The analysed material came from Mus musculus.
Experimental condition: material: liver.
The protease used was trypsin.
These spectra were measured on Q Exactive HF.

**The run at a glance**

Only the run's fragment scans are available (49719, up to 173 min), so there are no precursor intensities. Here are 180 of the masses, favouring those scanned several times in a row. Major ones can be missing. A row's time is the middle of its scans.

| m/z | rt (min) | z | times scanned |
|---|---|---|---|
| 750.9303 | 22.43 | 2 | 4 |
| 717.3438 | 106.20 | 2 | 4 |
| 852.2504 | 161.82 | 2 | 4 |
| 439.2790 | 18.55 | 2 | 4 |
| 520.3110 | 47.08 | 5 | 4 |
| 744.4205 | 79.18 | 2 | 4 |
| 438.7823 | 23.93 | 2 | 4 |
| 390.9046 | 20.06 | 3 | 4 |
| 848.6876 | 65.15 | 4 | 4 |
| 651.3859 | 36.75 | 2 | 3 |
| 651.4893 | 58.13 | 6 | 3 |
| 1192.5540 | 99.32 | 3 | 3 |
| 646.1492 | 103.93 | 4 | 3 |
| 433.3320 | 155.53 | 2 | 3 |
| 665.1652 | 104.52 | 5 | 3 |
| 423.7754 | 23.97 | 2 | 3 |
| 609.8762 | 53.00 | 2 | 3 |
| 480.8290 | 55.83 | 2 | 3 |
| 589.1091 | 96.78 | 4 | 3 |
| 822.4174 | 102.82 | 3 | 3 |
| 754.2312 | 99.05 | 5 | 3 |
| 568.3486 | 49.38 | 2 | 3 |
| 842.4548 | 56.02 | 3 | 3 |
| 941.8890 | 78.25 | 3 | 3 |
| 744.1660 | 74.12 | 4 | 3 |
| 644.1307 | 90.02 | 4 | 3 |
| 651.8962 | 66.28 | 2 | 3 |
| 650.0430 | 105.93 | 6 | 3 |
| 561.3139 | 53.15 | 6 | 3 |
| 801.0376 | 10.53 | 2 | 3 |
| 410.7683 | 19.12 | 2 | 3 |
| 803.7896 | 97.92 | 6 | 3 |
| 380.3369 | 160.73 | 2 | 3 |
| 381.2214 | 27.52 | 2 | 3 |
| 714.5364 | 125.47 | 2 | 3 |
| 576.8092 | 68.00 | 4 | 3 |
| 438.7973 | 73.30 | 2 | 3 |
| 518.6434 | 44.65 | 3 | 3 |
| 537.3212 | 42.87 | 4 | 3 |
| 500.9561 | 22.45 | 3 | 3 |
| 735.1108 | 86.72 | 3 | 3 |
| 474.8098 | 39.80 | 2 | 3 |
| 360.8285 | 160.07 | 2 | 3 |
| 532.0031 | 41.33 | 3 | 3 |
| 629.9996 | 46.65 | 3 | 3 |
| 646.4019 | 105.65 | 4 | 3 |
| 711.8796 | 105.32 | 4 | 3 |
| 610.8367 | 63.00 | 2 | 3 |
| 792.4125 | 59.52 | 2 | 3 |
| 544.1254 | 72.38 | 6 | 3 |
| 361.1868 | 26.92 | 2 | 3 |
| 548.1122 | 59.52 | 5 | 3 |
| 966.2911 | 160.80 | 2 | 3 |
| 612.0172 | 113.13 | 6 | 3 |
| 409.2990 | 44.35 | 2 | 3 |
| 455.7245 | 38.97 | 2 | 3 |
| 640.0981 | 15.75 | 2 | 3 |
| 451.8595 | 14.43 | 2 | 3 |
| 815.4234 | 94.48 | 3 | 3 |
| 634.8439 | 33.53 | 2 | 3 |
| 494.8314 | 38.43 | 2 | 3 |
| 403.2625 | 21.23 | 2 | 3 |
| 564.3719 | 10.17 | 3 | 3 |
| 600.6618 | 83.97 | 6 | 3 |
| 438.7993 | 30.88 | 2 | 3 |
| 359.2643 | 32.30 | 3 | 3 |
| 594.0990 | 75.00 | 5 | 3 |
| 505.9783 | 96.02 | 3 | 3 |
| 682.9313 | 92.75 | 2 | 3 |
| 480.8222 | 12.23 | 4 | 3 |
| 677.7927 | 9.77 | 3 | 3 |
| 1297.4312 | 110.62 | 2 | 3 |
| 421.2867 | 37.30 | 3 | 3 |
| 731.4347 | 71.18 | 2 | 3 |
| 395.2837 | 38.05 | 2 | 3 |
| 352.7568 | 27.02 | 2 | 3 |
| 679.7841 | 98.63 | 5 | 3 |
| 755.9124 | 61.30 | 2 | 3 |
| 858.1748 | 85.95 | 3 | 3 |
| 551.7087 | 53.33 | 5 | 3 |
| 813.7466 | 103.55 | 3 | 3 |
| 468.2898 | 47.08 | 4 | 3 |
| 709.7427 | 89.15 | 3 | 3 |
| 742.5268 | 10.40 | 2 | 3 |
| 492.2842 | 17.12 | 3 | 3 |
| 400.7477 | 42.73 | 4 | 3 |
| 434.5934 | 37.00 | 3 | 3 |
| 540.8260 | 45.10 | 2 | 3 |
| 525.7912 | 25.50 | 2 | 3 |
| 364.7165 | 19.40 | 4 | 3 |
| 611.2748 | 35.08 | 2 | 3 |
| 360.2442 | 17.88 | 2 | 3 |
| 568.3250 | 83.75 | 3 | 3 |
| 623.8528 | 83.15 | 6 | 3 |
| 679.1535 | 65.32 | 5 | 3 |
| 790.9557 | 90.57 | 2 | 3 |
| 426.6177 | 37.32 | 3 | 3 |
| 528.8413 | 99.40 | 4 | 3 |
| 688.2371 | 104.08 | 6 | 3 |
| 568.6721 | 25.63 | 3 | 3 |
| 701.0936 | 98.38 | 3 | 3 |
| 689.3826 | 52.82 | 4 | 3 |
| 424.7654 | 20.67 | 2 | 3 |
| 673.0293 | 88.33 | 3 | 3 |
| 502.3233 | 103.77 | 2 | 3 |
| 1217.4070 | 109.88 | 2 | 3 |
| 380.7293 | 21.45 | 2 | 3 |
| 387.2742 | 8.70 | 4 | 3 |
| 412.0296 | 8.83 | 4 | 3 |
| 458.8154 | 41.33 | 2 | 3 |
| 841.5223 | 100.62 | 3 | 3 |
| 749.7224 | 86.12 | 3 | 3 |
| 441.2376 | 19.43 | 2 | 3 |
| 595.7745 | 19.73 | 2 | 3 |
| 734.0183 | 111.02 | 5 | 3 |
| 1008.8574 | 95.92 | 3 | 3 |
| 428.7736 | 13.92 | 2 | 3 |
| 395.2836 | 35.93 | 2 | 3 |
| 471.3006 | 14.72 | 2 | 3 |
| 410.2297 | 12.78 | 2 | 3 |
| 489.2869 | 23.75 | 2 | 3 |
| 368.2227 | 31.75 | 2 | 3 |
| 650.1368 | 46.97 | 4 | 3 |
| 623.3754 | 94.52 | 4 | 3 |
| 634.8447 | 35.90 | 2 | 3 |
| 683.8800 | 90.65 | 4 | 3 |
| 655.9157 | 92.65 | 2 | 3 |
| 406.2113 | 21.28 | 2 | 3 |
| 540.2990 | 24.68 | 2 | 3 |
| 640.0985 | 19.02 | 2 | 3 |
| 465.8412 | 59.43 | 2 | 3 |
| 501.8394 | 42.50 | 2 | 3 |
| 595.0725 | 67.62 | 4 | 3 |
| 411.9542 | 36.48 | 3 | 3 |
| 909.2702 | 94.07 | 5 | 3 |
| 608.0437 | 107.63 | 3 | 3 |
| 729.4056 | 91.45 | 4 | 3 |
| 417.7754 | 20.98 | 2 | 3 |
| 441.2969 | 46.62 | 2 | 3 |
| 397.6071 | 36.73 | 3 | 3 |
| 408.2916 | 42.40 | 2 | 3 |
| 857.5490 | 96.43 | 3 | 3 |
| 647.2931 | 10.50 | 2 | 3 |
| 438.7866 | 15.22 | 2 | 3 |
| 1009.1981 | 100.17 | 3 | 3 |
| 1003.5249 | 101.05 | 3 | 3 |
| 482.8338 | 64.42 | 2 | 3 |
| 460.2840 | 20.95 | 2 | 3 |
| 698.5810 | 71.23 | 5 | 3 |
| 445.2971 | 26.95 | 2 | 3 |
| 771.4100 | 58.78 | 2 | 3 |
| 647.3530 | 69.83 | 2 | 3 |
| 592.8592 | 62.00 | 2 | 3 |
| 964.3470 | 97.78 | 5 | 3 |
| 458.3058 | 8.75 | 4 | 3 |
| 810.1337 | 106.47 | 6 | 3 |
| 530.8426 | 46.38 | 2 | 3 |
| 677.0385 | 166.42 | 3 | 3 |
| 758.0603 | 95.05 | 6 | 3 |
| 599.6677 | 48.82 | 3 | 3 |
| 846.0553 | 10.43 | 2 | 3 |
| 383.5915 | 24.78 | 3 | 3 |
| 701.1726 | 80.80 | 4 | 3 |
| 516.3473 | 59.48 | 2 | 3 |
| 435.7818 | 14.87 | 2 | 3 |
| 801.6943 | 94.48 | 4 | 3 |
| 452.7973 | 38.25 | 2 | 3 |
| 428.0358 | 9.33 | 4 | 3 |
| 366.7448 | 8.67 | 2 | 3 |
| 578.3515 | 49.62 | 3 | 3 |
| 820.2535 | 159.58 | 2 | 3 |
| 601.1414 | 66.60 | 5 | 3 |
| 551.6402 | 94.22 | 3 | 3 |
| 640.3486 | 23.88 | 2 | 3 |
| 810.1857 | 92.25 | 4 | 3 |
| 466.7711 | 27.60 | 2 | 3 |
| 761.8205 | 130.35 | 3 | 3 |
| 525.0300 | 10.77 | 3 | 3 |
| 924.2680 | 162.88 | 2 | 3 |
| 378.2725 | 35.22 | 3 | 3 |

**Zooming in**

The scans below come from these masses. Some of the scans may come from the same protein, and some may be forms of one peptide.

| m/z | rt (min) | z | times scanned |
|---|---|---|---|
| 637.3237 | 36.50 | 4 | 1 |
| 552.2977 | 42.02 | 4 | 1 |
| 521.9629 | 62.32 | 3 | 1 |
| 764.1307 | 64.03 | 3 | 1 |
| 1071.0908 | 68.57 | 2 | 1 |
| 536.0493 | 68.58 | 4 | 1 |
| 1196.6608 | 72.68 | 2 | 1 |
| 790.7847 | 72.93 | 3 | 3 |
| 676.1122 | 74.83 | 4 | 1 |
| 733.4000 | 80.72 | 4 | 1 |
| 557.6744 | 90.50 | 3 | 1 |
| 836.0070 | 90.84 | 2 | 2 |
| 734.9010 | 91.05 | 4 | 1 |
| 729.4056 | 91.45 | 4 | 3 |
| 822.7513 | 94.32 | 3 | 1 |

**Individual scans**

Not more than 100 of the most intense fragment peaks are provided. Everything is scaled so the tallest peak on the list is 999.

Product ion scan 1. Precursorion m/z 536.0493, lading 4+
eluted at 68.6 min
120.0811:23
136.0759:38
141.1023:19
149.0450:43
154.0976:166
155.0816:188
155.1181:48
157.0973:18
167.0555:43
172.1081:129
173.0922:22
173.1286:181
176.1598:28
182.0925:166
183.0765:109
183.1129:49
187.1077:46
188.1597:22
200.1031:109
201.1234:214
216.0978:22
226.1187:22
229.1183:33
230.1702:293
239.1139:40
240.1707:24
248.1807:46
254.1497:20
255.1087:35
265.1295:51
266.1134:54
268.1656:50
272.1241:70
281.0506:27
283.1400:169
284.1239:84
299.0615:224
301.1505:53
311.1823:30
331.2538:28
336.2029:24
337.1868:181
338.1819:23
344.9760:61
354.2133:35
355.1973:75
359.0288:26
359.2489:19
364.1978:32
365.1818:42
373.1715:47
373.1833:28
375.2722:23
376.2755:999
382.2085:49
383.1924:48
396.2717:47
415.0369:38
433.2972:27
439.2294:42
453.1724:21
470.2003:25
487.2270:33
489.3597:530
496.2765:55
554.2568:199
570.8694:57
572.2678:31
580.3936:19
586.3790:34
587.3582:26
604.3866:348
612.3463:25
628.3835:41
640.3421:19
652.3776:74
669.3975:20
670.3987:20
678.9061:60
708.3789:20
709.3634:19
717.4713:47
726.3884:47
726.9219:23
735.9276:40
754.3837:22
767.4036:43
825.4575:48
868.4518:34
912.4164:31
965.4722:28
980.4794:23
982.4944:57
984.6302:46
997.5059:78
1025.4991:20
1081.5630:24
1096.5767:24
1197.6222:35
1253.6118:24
Peptide call: QATVGDVNTDRPGLLDLK[TMT6plex] (99%)
Peak labels: 155.0816 (int. PG) | 157.0973 (int. VG) | 172.1081 (a2) | 173.0922 (int. AT) | 173.1286 (int. TV-CO) | 182.0925 (b2-H2O) | 183.0765 (b2-NH3) | 183.1129 (int. TV-H2O) | 200.1031 (b2) | 201.1234 (int. TV) | 216.0978 (int. NT) | 229.1183 (int. LD) | 230.1702 (intact tag) | 268.1656 (int. PGL) | 272.1241 (int. VGD) | 283.1400 (b3-H2O) | 284.1239 (b3-NH3) | 301.1505 (b3) | 311.1823 (int. RPG) | 359.2489 (y1-NH3) | 373.1715 (int. TVGD) | 373.1833 (int. TDR) | 376.2755 (y1) | 382.2085 (b4-H2O) | 383.1924 (b4-NH3) | 439.2294 (b5-H2O) | 487.2270 (int. NTDR) | 489.3597 (y2) | 496.2765 (int. PGLLD) | 554.2568 (b6-H2O) | 570.8694 (y8++) | 572.2678 (b6) | 586.3790 (y3-H2O) | 587.3582 (y3-NH3) | 604.3866 (y3) | 628.3835 (y9++) | 670.3987 (y10-NH3++) | 678.9061 (y10++) | 717.4713 (y4) | 726.9219 (y11-H2O++) | 735.9276 (y11++) | 984.6302 (y7)

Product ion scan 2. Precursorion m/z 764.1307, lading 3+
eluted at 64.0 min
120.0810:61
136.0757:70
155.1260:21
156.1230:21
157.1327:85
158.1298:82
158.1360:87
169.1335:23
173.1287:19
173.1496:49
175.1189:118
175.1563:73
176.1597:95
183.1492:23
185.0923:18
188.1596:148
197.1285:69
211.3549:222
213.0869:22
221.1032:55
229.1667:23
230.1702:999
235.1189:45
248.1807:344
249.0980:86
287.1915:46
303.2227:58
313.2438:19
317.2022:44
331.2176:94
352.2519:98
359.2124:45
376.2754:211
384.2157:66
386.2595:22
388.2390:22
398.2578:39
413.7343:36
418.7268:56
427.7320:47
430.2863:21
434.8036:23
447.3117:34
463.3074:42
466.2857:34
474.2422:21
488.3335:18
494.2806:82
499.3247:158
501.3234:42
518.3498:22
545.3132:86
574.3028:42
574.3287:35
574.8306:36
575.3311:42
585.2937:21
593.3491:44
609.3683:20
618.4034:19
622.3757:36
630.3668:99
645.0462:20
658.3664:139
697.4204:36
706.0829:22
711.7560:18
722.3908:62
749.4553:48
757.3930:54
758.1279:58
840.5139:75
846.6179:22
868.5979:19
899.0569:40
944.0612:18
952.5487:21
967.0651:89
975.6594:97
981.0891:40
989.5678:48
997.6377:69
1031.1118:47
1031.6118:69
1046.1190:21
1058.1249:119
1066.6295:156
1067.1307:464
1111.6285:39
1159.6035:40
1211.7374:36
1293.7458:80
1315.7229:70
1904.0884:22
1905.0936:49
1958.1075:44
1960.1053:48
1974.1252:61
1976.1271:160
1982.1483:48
Peptide call: [TMT6plex]-TYVEK[TMT6plex]VDELK[TMT6plex]K[TMT6plex] plus a sodium ion in place of a proton (+21.982 Da), site not determined (90%)
Peak labels: 136.0757 (imm(Y)) | 230.1702 (intact tag) | 303.2227 (a1) | 331.2176 (b1) | 376.2754 (y1) | 466.2857 (a2) | 488.3335 (y4++) | 494.2806 (b2) | 593.3491 (b3) | 658.3664 (b7++) | 722.3908 (b4) | 758.1279 (prec-H2O+++) | 840.5139 (y8-H2O++) | 846.6179 (y3) | 899.0569 (y9++) | 975.6594 (y4) | 1211.7374 (y6) | 1315.7229 (b7)

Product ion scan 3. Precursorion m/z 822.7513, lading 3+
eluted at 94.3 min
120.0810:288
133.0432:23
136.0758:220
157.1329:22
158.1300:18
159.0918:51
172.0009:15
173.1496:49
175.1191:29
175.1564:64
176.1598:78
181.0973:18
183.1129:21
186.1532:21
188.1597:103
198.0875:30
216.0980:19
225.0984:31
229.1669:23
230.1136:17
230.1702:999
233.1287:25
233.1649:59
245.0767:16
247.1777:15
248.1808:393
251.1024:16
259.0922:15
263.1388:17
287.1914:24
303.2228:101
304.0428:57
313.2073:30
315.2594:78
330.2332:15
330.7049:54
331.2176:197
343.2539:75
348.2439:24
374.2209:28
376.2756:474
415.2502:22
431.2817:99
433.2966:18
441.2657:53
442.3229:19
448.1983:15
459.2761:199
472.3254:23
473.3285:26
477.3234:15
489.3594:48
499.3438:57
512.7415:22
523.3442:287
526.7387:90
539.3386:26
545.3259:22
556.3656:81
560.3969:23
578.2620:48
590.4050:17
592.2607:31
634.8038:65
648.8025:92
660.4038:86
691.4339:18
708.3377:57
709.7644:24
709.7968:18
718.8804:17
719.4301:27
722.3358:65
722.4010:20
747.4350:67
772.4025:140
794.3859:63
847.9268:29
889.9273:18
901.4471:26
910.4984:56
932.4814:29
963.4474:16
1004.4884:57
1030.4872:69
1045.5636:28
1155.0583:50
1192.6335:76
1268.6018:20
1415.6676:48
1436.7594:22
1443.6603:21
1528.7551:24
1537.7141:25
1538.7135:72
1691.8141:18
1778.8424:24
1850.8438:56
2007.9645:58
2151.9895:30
Peptide call: no peptide assigned

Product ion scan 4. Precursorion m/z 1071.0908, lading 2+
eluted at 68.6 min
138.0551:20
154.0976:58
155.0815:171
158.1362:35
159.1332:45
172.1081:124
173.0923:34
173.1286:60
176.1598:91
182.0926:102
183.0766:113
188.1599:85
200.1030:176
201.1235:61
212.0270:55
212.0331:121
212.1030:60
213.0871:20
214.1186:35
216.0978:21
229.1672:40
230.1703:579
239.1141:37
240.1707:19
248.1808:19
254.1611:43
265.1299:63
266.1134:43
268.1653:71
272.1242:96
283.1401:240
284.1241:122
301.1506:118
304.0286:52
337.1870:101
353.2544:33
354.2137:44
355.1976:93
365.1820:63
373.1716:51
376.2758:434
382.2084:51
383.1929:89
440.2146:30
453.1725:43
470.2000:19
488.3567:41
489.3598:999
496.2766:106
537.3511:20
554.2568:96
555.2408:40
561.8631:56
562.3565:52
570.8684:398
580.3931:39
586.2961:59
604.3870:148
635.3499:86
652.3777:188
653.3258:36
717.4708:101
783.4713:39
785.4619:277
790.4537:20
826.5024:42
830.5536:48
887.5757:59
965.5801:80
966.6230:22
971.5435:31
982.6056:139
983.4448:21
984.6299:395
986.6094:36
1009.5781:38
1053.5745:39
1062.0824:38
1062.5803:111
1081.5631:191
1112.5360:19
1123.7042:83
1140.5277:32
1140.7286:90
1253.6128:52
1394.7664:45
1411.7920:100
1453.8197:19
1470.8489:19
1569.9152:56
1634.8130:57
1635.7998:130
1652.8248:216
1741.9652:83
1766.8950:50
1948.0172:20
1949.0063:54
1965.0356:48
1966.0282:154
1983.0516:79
Same neutral mass as scan 1, in a different charge state and at about the same time. Shared peaks include that scan's b2, b3, y1, y2, y3, y4 and y7.
Peptide call: QATVGDVNTDRPGLLDLK[TMT6plex] (99%)
Peak labels: 155.0815 (int. PG) | 172.1081 (a2) | 173.0923 (int. AT) | 173.1286 (int. TV-CO) | 182.0926 (b2-H2O) | 183.0766 (b2-NH3) | 200.1030 (b2) | 201.1235 (int. TV) | 214.1186 (int. VN) | 216.0978 (int. NT) | 230.1703 (intact tag) | 254.1611 (int. RP) | 268.1653 (int. PGL) | 272.1242 (int. VGD) | 283.1401 (b3-H2O) | 284.1241 (b3-NH3) | 301.1506 (b3) | 373.1716 (int. TVGD) | 376.2758 (y1) | 382.2084 (b4-H2O) | 383.1929 (b4-NH3) | 440.2146 (b5-NH3) | 489.3598 (y2) | 496.2766 (int. PGLLD) | 554.2568 (b6-H2O) | 555.2408 (b6-NH3) | 604.3870 (y3) | 653.3258 (b7-H2O) | 717.4708 (y4) | 785.4619 (y12++) | 830.5536 (y5) | 887.5757 (y6) | 966.6230 (y7-H2O) | 971.5435 (y16++) | 983.4448 (b10-H2O) | 984.6299 (y7) | 1062.0824 (prec-H2O++) | 1062.5803 (prec-NH3++) | 1123.7042 (y8-NH3) | 1140.5277 (b11-NH3) | 1140.7286 (y8) | 1453.8197 (y11-NH3) | 1470.8489 (y11) | 1569.9152 (y12) | 1634.8130 (b16-H2O) | 1635.7998 (b16-NH3) | 1652.8248 (b16) | 1741.9652 (y14)

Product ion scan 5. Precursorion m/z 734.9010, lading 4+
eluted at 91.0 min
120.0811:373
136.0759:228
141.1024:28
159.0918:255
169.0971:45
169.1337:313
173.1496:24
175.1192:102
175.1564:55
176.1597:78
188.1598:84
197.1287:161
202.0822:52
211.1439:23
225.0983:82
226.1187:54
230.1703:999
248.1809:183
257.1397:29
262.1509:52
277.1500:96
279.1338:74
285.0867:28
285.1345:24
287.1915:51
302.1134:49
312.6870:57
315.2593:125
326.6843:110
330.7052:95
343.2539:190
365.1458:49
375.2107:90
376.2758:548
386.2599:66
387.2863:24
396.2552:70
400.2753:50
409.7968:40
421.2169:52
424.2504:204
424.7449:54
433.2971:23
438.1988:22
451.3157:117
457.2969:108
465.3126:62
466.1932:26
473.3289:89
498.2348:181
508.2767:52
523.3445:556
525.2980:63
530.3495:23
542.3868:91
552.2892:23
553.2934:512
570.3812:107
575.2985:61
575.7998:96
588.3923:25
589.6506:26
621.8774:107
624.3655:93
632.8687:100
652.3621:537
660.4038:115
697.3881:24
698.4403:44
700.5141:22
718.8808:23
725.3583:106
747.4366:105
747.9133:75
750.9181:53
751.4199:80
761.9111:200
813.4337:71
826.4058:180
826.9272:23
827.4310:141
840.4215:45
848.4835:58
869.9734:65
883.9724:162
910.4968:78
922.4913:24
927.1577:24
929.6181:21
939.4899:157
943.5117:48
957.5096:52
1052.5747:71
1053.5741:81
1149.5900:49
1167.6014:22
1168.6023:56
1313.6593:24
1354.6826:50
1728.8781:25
Peptide call: [TMT6plex]-LK[TMT6plex]TQPTDEEMLFIYSHFK[TMT6plex] with a sodium ion in place of a proton (+21.982 Da) (unlocalised) (90%)
Peak labels: 120.0811 (imm(F)) | 136.0759 (imm(Y)) | 230.1703 (intact tag) | 315.2593 (a1) | 330.7052 (y3++) | 343.2539 (b1) | 376.2758 (y1) | 465.3126 (b4++) | 523.3445 (y2) | 621.8774 (b7++) | 660.4038 (y3) | 697.3881 (b8++) | 700.5141 (b2) | 747.4366 (y4) | 761.9111 (b9++) | 827.4310 (b10++) | 883.9724 (b11++) | 910.4968 (y5) | 929.6181 (b4) | 957.5096 (b12++)

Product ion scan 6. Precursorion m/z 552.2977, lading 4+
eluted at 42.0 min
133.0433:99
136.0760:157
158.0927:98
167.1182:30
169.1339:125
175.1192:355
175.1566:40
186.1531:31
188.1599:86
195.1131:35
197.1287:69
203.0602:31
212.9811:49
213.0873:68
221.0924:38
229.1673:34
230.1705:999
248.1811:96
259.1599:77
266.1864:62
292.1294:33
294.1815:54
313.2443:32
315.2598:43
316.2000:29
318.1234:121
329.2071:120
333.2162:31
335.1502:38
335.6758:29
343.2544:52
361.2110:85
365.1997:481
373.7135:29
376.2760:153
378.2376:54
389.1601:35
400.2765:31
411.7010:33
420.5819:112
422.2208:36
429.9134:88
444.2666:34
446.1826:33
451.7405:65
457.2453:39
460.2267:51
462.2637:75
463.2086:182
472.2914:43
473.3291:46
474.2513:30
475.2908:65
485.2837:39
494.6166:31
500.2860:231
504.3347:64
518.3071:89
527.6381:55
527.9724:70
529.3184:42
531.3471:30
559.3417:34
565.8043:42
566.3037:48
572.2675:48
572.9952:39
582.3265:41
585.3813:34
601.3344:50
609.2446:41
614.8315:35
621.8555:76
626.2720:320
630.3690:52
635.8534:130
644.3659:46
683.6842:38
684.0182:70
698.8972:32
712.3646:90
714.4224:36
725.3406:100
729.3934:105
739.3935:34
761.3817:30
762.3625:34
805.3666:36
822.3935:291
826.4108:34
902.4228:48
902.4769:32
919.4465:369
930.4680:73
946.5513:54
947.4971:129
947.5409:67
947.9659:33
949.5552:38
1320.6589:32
Peptide call: [TMT6plex]-MRPDNSK[TMT6plex]PPVYGAC[Carbamidomethyl]R (99%)
Peak labels: 133.0433 (imm(C(cam))) | 136.0760 (imm(Y)) | 158.0927 (y1-NH3) | 167.1182 (int. PP-CO) | 169.1339 (int. PV-CO) | 175.1192 (y1) | 195.1131 (int. PP) | 197.1287 (int. PV) | 213.0873 (int. PD) | 221.0924 (int. YG) | 230.1705 (intact tag) | 259.1599 (b2++) | 292.1294 (int. YGA) | 294.1815 (int. PPV) | 318.1234 (y2-NH3) | 333.2162 (a1) | 335.1502 (y2) | 361.2110 (b1) | 365.1997 (b4++) | 389.1601 (y3-NH3) | 411.7010 (y7++) | 422.2208 (b5++) | 429.9134 (b7+++) | 446.1826 (y4-NH3) | 457.2453 (int. PPVY) | 460.2267 (y8++) | 462.2637 (b8+++) | 463.2086 (y4) | 494.6166 (b9+++) | 500.2860 (b2-NH3) | 527.6381 (b10+++) | 527.9724 (b10+++ 13C) | 559.3417 (int. NSK[TMT6plex]) | 609.2446 (y5-NH3) | 626.2720 (y5) | 635.8534 (b7-NH3++) | 644.3659 (b7++) | 712.3646 (b4-NH3) | 725.3406 (y6) | 729.3934 (b4) | 739.3935 (y11++) | 805.3666 (y7-NH3) | 822.3935 (y7) | 826.4108 (b5-NH3) | 902.4228 (y8-NH3) | 902.4769 (a6) | 919.4465 (y8) | 930.4680 (b6)

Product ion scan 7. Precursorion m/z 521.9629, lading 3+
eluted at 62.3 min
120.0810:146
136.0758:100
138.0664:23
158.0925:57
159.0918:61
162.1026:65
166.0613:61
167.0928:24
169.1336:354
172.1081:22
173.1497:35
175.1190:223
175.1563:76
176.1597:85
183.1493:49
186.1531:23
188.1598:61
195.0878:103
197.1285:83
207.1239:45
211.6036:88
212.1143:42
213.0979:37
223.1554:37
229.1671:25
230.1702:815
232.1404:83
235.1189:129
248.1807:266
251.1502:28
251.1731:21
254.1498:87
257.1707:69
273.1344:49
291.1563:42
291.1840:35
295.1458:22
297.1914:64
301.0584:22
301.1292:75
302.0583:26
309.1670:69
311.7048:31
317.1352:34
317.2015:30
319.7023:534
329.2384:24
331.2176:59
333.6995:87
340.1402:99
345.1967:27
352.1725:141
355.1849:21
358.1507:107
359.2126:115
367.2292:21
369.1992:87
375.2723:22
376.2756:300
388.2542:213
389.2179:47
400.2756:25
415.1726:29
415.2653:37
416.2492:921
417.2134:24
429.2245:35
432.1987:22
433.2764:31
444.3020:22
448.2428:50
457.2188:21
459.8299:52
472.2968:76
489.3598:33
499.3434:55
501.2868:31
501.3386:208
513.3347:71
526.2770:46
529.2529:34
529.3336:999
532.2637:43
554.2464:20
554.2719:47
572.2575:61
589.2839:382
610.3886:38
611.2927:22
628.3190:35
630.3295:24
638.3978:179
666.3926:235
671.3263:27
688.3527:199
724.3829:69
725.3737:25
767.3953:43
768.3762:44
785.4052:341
Peptide call: [TMT6plex]-WLHLPVGYHGR (99%)
Peak labels: 136.0758 (imm(Y)) | 158.0925 (y1-NH3) | 159.0918 (imm(W)) | 167.0928 (int. HG-CO) | 169.1336 (int. PV-CO) | 175.1190 (y1) | 195.0878 (int. HG) | 197.1285 (int. PV) | 223.1554 (int. LH-CO) | 230.1702 (intact tag) | 232.1404 (y2) | 251.1502 (int. LH) | 254.1498 (int. PVG) | 273.1344 (int. YH-CO) | 295.1458 (y5++) | 301.1292 (int. YH) | 333.6995 (b3++) | 352.1725 (y3-NH3) | 358.1507 (int. GYH) | 369.1992 (y3) | 388.2542 (a1) | 415.1726 (int. GYHG) | 416.2492 (b1) | 417.2134 (int. PVGY) | 457.2188 (int. VGYH) | 501.3386 (a2) | 529.3336 (b2) | 532.2637 (y4) | 554.2719 (int. PVGYH) | 572.2575 (y5-NH3) | 589.2839 (y5) | 611.2927 (int. PVGYHG) | 638.3978 (a3) | 666.3926 (b3) | 671.3263 (y6-NH3) | 688.3527 (y6) | 768.3762 (y7-NH3) | 785.4052 (y7)

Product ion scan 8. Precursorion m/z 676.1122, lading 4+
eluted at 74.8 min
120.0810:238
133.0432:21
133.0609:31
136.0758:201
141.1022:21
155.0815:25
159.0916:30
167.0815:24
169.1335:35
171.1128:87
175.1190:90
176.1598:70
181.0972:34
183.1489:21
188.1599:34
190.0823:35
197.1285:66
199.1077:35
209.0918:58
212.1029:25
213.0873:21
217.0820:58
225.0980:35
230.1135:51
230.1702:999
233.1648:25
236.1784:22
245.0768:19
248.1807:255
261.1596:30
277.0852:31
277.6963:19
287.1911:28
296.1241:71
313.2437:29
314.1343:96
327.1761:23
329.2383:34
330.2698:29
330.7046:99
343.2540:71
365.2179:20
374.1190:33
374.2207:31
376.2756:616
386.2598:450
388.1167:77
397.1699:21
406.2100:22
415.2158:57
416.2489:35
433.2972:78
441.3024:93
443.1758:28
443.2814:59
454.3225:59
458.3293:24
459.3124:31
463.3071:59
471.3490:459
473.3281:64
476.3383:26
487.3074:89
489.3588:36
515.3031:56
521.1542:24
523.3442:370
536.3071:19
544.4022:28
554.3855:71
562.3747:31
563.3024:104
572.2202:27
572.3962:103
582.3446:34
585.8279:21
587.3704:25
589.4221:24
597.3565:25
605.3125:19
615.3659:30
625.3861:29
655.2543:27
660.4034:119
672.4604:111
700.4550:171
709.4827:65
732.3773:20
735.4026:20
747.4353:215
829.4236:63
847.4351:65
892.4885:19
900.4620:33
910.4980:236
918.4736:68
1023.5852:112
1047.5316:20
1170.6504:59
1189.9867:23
Compared with scan 5, this peptide measures about 235.16 Da lighter. Recurring here: that scan's y1, y2, y3, y3++, y4 and y5.
Peptide call: LK[TMT6plex]TQPTDEEM[Oxidation]LFIYSHFK[TMT6plex] (85%); else LK[TMT6plex]TQP[Oxidation]TDEEMLFIYSHFK[TMT6plex] (15%)
Peak labels for the first candidate: 120.0810 (imm(F)) | 136.0758 (imm(Y)) | 171.1128 (int. PT-CO) | 181.0972 (int. PT-H2O) | 199.1077 (int. PT) | 212.1029 (int. TQ-H2O) | 217.0820 (int. TD) | 225.0980 (int. SH) | 230.1135 (int. TQ) | 230.1702 (intact tag) | 233.1648 (int. LF-CO) | 236.1784 (b2++) | 245.0768 (int. DE) | 261.1596 (int. LF) | 277.0852 (int. EM[Oxidation]) | 277.6963 (b3-H2O++) | 296.1241 (int. PTD-H2O) | 314.1343 (int. PTD) | 330.7046 (y3++) | 365.2179 (y4-H2O++) | 374.1190 (int. DEE) | 374.2207 (y4++) | 376.2756 (y1) | 441.3024 (int. K[TMT6plex]T-H2O) | 443.1758 (int. PTDE) | 454.3225 (b2-NH3) | 459.3124 (int. K[TMT6plex]T) | 471.3490 (b2) | 521.1542 (int. DEEM[Oxidation]) | 523.3442 (y2) | 544.4022 (a3) | 554.3855 (b3-H2O) | 563.3024 (b8-NH3++) | 572.2202 (int. PTDEE) | 572.3962 (b3) | 585.8279 (y7++) | 587.3704 (int. K[TMT6plex]TQ) | 660.4034 (y3) | 672.4604 (a4) | 700.4550 (b4) | 747.4353 (y4) | 892.4885 (y5-H2O) | 910.4980 (y5) | 1023.5852 (y6) | 1170.6504 (y7)

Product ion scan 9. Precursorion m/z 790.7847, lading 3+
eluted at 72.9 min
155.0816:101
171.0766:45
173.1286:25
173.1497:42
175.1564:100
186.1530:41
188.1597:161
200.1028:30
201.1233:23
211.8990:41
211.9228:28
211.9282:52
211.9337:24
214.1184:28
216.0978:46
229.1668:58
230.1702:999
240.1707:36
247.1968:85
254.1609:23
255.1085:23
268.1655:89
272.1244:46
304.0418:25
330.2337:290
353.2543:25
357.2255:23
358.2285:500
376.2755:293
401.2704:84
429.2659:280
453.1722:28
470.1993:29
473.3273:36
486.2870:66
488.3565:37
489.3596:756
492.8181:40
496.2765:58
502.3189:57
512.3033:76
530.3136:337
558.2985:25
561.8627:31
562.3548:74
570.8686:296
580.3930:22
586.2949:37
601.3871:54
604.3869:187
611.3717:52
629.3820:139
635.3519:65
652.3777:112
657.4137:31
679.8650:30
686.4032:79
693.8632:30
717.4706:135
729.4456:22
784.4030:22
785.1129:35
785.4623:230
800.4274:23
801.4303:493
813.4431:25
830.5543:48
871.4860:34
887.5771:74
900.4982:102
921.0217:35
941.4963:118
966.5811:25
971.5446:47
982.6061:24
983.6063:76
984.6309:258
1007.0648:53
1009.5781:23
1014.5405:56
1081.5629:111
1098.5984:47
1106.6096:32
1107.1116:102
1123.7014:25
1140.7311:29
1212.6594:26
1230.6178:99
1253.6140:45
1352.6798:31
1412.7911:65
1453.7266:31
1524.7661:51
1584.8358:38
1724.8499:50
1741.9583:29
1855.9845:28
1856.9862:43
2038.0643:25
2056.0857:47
Relative to scan 1, the neutral mass is about 229.16 Da heavier. The peaks in common include scan 1's y1, y2, y3, y4, y7 and y8++. Moved by the same mass: scan 1's b2 to 429.2659, b3 to 530.3136, b6 to 801.4303.
Peptide call: [TMT6plex]-QATVGDVNTDRPGLLDLK[TMT6plex] (99%)
Peak labels: 155.0816 (int. PG) | 173.1286 (int. TV-CO) | 201.1233 (int. TV) | 214.1184 (int. VN) | 216.0978 (int. NT) | 230.1702 (intact tag) | 254.1609 (int. RP) | 268.1655 (int. PGL) | 272.1244 (int. VGD) | 330.2337 (a1) | 358.2285 (b1) | 376.2755 (y1) | 401.2704 (a2) | 429.2659 (b2) | 489.3596 (y2) | 492.8181 (y7++) | 496.2765 (int. PGLLD) | 502.3189 (a3) | 512.3033 (b3-H2O) | 530.3136 (b3) | 561.8627 (y8-H2O++) | 562.3548 (y8-NH3++) | 570.8686 (y8++) | 601.3871 (a4) | 604.3869 (y3) | 611.3717 (b4-H2O) | 629.3820 (b4) | 686.4032 (b5) | 693.8632 (b11++) | 717.4706 (y4) | 784.4030 (b6-NH3) | 785.1129 (prec-NH3+++) | 785.4623 (y12++) | 801.4303 (b6) | 830.5543 (y5) | 871.4860 (y14++) | 887.5771 (y6) | 900.4982 (b7) | 921.0217 (y15++) | 941.4963 (b16++) | 971.5446 (y16++) | 984.6309 (y7) | 1007.0648 (y17++) | 1014.5405 (b8) | 1123.7014 (y8-NH3) | 1140.7311 (y8) | 1230.6178 (b10) | 1741.9583 (y14)

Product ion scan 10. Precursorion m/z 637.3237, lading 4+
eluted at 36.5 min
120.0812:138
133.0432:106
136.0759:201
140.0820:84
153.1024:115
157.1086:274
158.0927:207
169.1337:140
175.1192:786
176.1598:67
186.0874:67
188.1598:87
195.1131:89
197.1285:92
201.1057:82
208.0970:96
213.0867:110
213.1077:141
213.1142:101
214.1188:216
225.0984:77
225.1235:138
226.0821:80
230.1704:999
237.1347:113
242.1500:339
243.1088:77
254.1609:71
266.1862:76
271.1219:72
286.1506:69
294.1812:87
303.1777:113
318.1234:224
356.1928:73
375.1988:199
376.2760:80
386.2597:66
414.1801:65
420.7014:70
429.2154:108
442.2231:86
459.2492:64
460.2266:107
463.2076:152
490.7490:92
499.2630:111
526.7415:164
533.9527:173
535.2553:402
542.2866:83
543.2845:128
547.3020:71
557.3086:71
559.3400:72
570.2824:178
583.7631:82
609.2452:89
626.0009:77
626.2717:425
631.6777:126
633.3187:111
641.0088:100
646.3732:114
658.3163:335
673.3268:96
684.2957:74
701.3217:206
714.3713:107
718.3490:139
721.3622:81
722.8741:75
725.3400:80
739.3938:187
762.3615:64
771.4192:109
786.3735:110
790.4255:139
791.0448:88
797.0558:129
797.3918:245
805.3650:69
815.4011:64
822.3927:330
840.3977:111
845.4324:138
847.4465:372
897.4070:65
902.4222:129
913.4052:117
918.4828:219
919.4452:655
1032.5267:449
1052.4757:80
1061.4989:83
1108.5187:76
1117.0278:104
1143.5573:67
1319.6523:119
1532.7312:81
Against scan 6, the neutral mass is about 340.10 Da heavier. The peaks in common include that scan's y1, y4, y5, y6, y7, y8, y8++ and y11++. Shifted by that mass, divided by the ion's charge: scan 6's b1 to 701.3217 (b6 here), b2++ to 429.2154 (b7++ here), b4++ to 535.2553 (b9++ here), b7+++ to 543.2845 (b12+++ here), b10+++ to 641.0088 (b15+++ here).
Peptide call: RPMGQMRPDNSK[TMT6plex]PPVYGAC[Carbamidomethyl]R (99%)
Peak labels: 133.0432 (imm(C(cam))) | 136.0759 (imm(Y)) | 157.1086 (y1-H2O) | 158.0927 (y1-NH3) | 169.1337 (int. PV-CO) | 175.1192 (y1) | 186.0874 (int. GQ) | 195.1131 (int. PP) | 197.1285 (int. PV) | 213.0867 (int. PD) | 230.1704 (intact tag) | 237.1347 (b2-NH3) | 254.1609 (b2) | 294.1812 (int. PPV) | 318.1234 (y2-NH3) | 414.1801 (int. PMGQ) | 420.7014 (b7-NH3++) | 429.2154 (b7++) | 442.2231 (b4) | 460.2266 (y8++) | 463.2076 (y4) | 526.7415 (b9-NH3++) | 535.2553 (b9++) | 542.2866 (a5) | 543.2845 (b12+++) | 559.3400 (int. NSK[TMT6plex]) | 570.2824 (b5) | 583.7631 (b10-NH3++) | 609.2452 (y5-NH3) | 626.2717 (y5) | 641.0088 (b15+++) | 673.3268 (a6) | 684.2957 (b6-NH3) | 701.3217 (b6) | 714.3713 (b17+++) | 721.3622 (y17+++) | 725.3400 (y6) | 739.3938 (y11++) | 771.4192 (int. PDNSK[TMT6plex]) | 797.3918 (y19+++) | 805.3650 (y7-NH3) | 822.3927 (y7) | 840.3977 (b7-NH3) | 845.4324 (y13++) | 902.4222 (y8-NH3) | 919.4452 (y8) | 1052.4757 (b9-NH3)

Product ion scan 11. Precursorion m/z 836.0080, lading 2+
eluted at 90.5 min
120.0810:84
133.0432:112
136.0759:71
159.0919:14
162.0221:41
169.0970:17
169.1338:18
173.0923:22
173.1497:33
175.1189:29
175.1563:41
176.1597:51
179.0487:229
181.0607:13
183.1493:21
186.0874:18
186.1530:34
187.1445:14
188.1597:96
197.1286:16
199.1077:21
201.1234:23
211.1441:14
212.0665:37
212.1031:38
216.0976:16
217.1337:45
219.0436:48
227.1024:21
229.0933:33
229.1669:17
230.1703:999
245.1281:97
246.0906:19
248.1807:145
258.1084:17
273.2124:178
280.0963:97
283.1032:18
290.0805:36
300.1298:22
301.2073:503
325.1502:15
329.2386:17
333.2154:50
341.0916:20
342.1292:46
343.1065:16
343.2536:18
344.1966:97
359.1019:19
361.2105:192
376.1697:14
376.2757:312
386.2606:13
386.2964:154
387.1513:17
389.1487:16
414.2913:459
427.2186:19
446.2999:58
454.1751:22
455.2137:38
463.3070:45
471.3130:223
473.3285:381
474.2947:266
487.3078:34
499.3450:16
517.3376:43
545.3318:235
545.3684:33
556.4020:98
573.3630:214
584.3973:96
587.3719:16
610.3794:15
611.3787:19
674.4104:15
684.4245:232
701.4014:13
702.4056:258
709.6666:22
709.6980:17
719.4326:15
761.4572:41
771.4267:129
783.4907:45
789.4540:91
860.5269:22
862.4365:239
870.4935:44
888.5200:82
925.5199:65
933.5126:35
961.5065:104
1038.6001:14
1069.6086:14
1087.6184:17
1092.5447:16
Peptide call: [TMT6plex]-ALMPFVVPNPK[TMT6plex] (99%)
Peak labels: 120.0810 (imm(F)) | 230.1703 (intact tag) | 273.2124 (a1) | 301.2073 (b1) | 344.1966 (int. PFV) | 376.1697 (int. MPF) | 376.2757 (y1) | 386.2964 (a2) | 414.2913 (b2) | 473.3285 (y2) | 517.3376 (a3) | 545.3318 (b3) | 587.3719 (y3) | 684.4245 (y4) | 761.4572 (a5) | 783.4907 (y5) | 789.4540 (b5) | 860.5269 (a6) | 888.5200 (b6)

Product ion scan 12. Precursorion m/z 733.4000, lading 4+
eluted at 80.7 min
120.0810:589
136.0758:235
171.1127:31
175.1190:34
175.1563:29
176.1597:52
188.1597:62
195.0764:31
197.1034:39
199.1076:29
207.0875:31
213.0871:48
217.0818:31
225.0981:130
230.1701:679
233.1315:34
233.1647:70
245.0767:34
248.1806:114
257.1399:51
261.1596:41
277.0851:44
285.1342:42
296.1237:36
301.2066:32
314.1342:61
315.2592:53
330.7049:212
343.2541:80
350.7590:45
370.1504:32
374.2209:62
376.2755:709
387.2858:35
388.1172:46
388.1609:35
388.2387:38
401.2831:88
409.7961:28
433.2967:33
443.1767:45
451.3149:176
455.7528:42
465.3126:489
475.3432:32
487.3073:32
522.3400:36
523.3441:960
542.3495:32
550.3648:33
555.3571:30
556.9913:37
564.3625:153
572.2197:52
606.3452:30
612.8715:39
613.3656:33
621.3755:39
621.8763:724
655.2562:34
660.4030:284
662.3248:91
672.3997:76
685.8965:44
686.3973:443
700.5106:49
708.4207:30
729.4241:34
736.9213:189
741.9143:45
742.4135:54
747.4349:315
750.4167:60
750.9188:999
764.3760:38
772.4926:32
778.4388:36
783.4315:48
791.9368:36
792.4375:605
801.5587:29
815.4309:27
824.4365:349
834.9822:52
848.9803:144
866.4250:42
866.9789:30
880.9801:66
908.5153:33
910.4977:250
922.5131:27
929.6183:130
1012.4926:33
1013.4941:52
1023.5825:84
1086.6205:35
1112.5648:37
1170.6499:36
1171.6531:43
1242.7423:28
Against scan 8, the neutral mass is about 229.15 Da heavier. Recurring here: scan 8's y2, y3, y3++, y4, y4++, y5, y6 and y7. Shifted by that mass, divided by the ion's charge: that scan's b2 to 700.5106, b2++ to 350.7590, b3 to 801.5587, b4 to 929.6183.
Peptide call: [TMT6plex]-LK[TMT6plex]TQPTDEEM[Oxidation]LFIYSHFK[TMT6plex] (90%)
Peak labels: 120.0810 (imm(F)) | 136.0758 (imm(Y)) | 171.1127 (int. PT-CO) | 197.1034 (int. SH-CO) | 199.1076 (int. PT) | 207.0875 (int. SH-H2O) | 217.0818 (int. TD) | 225.0981 (int. SH) | 230.1701 (intact tag) | 233.1647 (int. LF-CO) | 245.0767 (int. DE) | 257.1399 (int. HF-CO) | 261.1596 (int. LF) | 277.0851 (int. EM[Oxidation]) | 285.1342 (int. HF) | 296.1237 (int. PTD-H2O) | 314.1342 (int. PTD) | 315.2592 (a1) | 330.7049 (y3++) | 343.2541 (b1) | 350.7590 (b2++) | 370.1504 (int. YSH-H2O) | 374.2209 (y4++) | 376.2755 (y1) | 388.1609 (int. YSH) | 401.2831 (b3++) | 443.1767 (int. PTDE) | 455.7528 (y5++) | 465.3126 (b4++) | 523.3441 (y2) | 555.3571 (b6-H2O++) | 564.3625 (b6++) | 572.2197 (int. PTDEE) | 612.8715 (b7-H2O++) | 613.3656 (b7-NH3++) | 621.8763 (b7++) | 660.4030 (y3) | 686.3973 (b8++) | 700.5106 (b2) | 729.4241 (y4-H2O) | 741.9143 (b9-H2O++) | 742.4135 (b9-H2O++ 13C) | 747.4349 (y4) | 750.9188 (b9++) | 801.5587 (b3) | 815.4309 (b10-H2O++) | 824.4365 (b10++) | 880.9801 (b11++) | 910.4977 (y5) | 929.6183 (b4) | 1023.5825 (y6) | 1170.6499 (y7) | 1171.6531 (y7 13C) | 1242.7423 (b7)

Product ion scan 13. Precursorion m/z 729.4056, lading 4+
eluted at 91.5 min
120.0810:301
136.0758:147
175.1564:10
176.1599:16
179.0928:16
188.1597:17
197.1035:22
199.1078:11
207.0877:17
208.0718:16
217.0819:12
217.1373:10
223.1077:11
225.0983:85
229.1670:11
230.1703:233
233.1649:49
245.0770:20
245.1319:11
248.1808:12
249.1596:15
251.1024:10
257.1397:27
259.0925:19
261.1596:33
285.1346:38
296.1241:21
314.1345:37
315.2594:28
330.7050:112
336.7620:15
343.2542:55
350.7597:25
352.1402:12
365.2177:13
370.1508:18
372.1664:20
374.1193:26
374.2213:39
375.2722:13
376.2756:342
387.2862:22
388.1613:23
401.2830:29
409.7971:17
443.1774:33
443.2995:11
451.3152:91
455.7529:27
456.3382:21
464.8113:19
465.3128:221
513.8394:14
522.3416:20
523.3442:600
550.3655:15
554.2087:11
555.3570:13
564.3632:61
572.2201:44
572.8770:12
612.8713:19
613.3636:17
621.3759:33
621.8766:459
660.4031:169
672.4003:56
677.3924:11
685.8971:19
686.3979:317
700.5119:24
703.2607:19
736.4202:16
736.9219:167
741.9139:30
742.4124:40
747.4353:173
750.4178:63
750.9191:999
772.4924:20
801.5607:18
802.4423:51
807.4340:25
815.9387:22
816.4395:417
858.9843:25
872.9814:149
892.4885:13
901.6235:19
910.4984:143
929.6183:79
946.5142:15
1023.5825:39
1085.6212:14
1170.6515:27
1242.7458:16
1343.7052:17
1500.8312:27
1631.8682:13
Relative to scan 12, this peptide measures about 15.98 Da lighter. The peaks in common include that scan's y3, y3++, y4, y4++, y5, y5++, y6 and y7. Moved by the same mass, divided by the ion's charge: that scan's b10++ to 816.4395, b11++ to 872.9814.
Peptide call: [TMT6plex]-LK[TMT6plex]TQPTDEEMLFIYSHFK[TMT6plex] (99%)
Peak labels: 120.0810 (imm(F)) | 136.0758 (imm(Y)) | 197.1035 (int. SH-CO) | 199.1078 (int. PT) | 207.0877 (int. SH-H2O) | 217.0819 (int. TD) | 217.1373 (int. ML-CO) | 223.1077 (int. YS-CO) | 225.0983 (int. SH) | 230.1703 (intact tag) | 233.1649 (int. LF-CO) | 245.0770 (int. DE) | 245.1319 (int. ML) | 251.1024 (int. YS) | 257.1397 (int. HF-CO) | 259.0925 (int. EE) | 261.1596 (int. LF) | 285.1346 (int. HF) | 296.1241 (int. PTD-H2O) | 314.1345 (int. PTD) | 315.2594 (a1) | 330.7050 (y3++) | 343.2542 (b1) | 350.7597 (b2++) | 365.2177 (y4-H2O++) | 370.1508 (int. YSH-H2O) | 372.1664 (int. SHF) | 374.1193 (int. DEE) | 374.2213 (y4++) | 376.2756 (y1) | 388.1613 (int. YSH) | 401.2830 (b3++) | 443.1774 (int. PTDE) | 455.7529 (y5++) | 465.3128 (b4++) | 513.8394 (b5++) | 523.3442 (y2) | 555.3570 (b6-H2O++) | 564.3632 (b6++) | 572.2201 (int. PTDEE) | 612.8713 (b7-H2O++) | 613.3636 (b7-NH3++) | 621.8766 (b7++) | 660.4031 (y3) | 677.3924 (b8-H2O++) | 686.3979 (b8++) | 700.5119 (b2) | 703.2607 (int. PTDEEM) | 741.9139 (b9-H2O++) | 742.4124 (b9-NH3++) | 747.4353 (y4) | 750.9191 (b9++) | 801.5607 (b3) | 807.4340 (b10-H2O++) | 816.4395 (b10++) | 872.9814 (b11++) | 892.4885 (y5-H2O) | 901.6235 (a4) | 910.4984 (y5) | 929.6183 (b4) | 946.5142 (b12++) | 1023.5825 (y6) | 1170.6515 (y7) | 1242.7458 (b7) | 1500.8312 (b9) | 1631.8682 (b10)

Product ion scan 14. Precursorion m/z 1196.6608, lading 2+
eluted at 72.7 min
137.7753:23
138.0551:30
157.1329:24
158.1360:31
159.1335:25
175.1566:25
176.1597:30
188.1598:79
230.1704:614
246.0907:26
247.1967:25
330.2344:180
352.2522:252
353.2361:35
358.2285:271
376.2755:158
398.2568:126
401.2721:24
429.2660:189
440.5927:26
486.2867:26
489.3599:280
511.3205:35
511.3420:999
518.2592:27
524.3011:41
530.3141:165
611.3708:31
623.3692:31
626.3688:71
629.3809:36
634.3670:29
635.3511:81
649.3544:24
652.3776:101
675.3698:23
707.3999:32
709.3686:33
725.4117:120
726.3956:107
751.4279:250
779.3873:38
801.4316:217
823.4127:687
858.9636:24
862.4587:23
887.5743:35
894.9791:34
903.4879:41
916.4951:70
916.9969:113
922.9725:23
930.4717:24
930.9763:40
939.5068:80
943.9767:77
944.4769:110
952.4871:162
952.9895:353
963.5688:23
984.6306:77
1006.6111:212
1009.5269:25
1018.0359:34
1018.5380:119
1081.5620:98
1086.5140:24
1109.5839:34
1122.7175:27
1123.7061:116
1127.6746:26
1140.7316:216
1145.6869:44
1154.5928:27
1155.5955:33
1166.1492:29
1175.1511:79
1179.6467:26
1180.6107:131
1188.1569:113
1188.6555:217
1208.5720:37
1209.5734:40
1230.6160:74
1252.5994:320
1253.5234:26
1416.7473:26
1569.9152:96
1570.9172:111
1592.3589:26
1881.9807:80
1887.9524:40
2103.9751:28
Relative to scan 9, this peptide measures about 21.97 Da heavier. Recurring here: that scan's b2, b3, b4, y1, y2, y6, y7 and y8. Moved by the same mass, divided by the ion's charge: scan 9's b6 to 823.4127, b10 to 1252.5994, b16++ to 952.4871.
Peptide call: [TMT6plex]-QATVGDVNTDRPGLLDLK[TMT6plex] and a sodium ion in place of a proton (+21.982 Da), position not fixed by the fragments (90%)
Peak labels: 230.1704 (intact tag) | 330.2344 (a1) | 358.2285 (b1) | 376.2755 (y1) | 401.2721 (a2) | 429.2660 (b2) | 489.3599 (y2) | 530.3141 (b3) | 611.3708 (b4-H2O) | 629.3809 (b4) | 823.4127 (b6) | 887.5743 (y6) | 894.9791 (b15++) | 943.9767 (b16-NH3++) | 944.4769 (b16-NH3++ 13C) | 952.4871 (b16++) | 952.9895 (b16++ 13C) | 984.6306 (y7) | 1122.7175 (y8-H2O) | 1123.7061 (y8-NH3) | 1140.7316 (y8) | 1188.1569 (prec-NH3++) | 1188.6555 (prec-NH3++ 13C) | 1252.5994 (b10) | 1569.9152 (y12) | 1570.9172 (y12 13C)

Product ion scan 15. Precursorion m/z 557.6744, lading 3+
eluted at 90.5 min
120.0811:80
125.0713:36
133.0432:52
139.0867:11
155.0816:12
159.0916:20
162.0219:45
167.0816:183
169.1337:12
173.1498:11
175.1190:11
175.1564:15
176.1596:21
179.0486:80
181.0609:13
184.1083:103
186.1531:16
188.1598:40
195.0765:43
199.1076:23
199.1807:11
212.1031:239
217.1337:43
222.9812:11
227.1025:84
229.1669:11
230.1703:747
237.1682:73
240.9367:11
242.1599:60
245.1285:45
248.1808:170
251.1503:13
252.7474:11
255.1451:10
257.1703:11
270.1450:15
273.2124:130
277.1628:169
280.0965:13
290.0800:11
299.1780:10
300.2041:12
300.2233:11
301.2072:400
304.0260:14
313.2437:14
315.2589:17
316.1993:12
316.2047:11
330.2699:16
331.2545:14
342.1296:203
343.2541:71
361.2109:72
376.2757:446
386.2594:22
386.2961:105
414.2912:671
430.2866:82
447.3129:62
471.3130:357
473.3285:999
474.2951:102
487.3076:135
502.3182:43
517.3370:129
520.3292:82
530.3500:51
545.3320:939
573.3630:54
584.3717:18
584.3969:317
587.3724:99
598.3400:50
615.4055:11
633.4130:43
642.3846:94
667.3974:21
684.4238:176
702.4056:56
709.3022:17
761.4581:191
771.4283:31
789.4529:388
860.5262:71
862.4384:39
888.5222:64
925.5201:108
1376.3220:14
The same neutral mass as scan 11, in a different charge state and at about the same time. Recurring here: that scan's b2, b3, b5, b6, y1, y2, y3 and y4.
Peptide call: [TMT6plex]-ALMPFVVPNPK[TMT6plex] (99%)
Peak labels: 120.0811 (imm(F)) | 184.1083 (int. PN-CO) | 212.1031 (int. PN) | 217.1337 (int. PF-CO) | 230.1703 (intact tag) | 237.1682 (y2++) | 245.1285 (int. PF) | 273.2124 (a1) | 301.2072 (b1) | 376.2757 (y1) | 386.2961 (a2) | 414.2912 (b2) | 473.3285 (y2) | 517.3370 (a3) | 545.3320 (b3) | 587.3724 (y3) | 642.3846 (b4) | 667.3974 (y4-NH3) | 684.4238 (y4) | 761.4581 (a5) | 789.4529 (b5) | 860.5262 (a6) | 888.5222 (b6)

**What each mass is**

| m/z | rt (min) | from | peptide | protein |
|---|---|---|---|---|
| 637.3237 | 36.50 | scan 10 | RPMGQMRPDNSK[TMT6plex]PPVYGAC[Carbamidomethyl]R | Fah |
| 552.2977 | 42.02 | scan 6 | [TMT6plex]-MRPDNSK[TMT6plex]PPVYGAC[Carbamidomethyl]R | Fah |
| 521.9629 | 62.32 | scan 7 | [TMT6plex]-WLHLPVGYHGR | Fah |
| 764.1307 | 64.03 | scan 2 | [TMT6plex]-TYVEK[TMT6plex]VDELK[TMT6plex]K[TMT6plex] plus a sodium ion in place of a proton (+21.982 Da), site not determined | Dbi |
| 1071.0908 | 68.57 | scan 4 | QATVGDVNTDRPGLLDLK[TMT6plex] | Dbi |
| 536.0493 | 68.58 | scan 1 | QATVGDVNTDRPGLLDLK[TMT6plex] | Dbi |
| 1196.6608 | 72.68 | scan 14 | [TMT6plex]-QATVGDVNTDRPGLLDLK[TMT6plex] plus a sodium ion in place of a proton (+21.982 Da), site not determined | Dbi |
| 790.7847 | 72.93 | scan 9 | [TMT6plex]-QATVGDVNTDRPGLLDLK[TMT6plex] | Dbi |
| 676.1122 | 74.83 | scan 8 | LK[TMT6plex]TQPTDEEM[Oxidation]LFIYSHFK[TMT6plex] (site uncertain) | Dbi |
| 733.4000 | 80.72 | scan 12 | [TMT6plex]-LK[TMT6plex]TQPTDEEM[Oxidation]LFIYSHFK[TMT6plex] | Dbi |
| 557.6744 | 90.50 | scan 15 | [TMT6plex]-ALMPFVVPNPK[TMT6plex] | Fah |
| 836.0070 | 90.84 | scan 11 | [TMT6plex]-ALMPFVVPNPK[TMT6plex] | Fah |
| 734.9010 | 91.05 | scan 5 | [TMT6plex]-LK[TMT6plex]TQPTDEEMLFIYSHFK[TMT6plex], carrying a sodium ion in place of a proton (+21.982 Da) at an undetermined site | Dbi |
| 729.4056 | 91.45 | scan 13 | [TMT6plex]-LK[TMT6plex]TQPTDEEMLFIYSHFK[TMT6plex] | Dbi |
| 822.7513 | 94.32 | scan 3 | unlabelled | - |

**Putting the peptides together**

- Scans 1, 2, 4, 5, 8, 9, 12, 13 and 14: 3 peptides of Acyl-CoA-binding protein (Dbi, P31786). These scans cover residues 16-51 and 73-83 of its 87 residues.
- Scans 6, 7, 10, 11 and 15: 4 peptides of Fumarylacetoacetase (Fah, P35505). These scans cover residues 152-162, 175-194 and 268-278 of its 419 residues.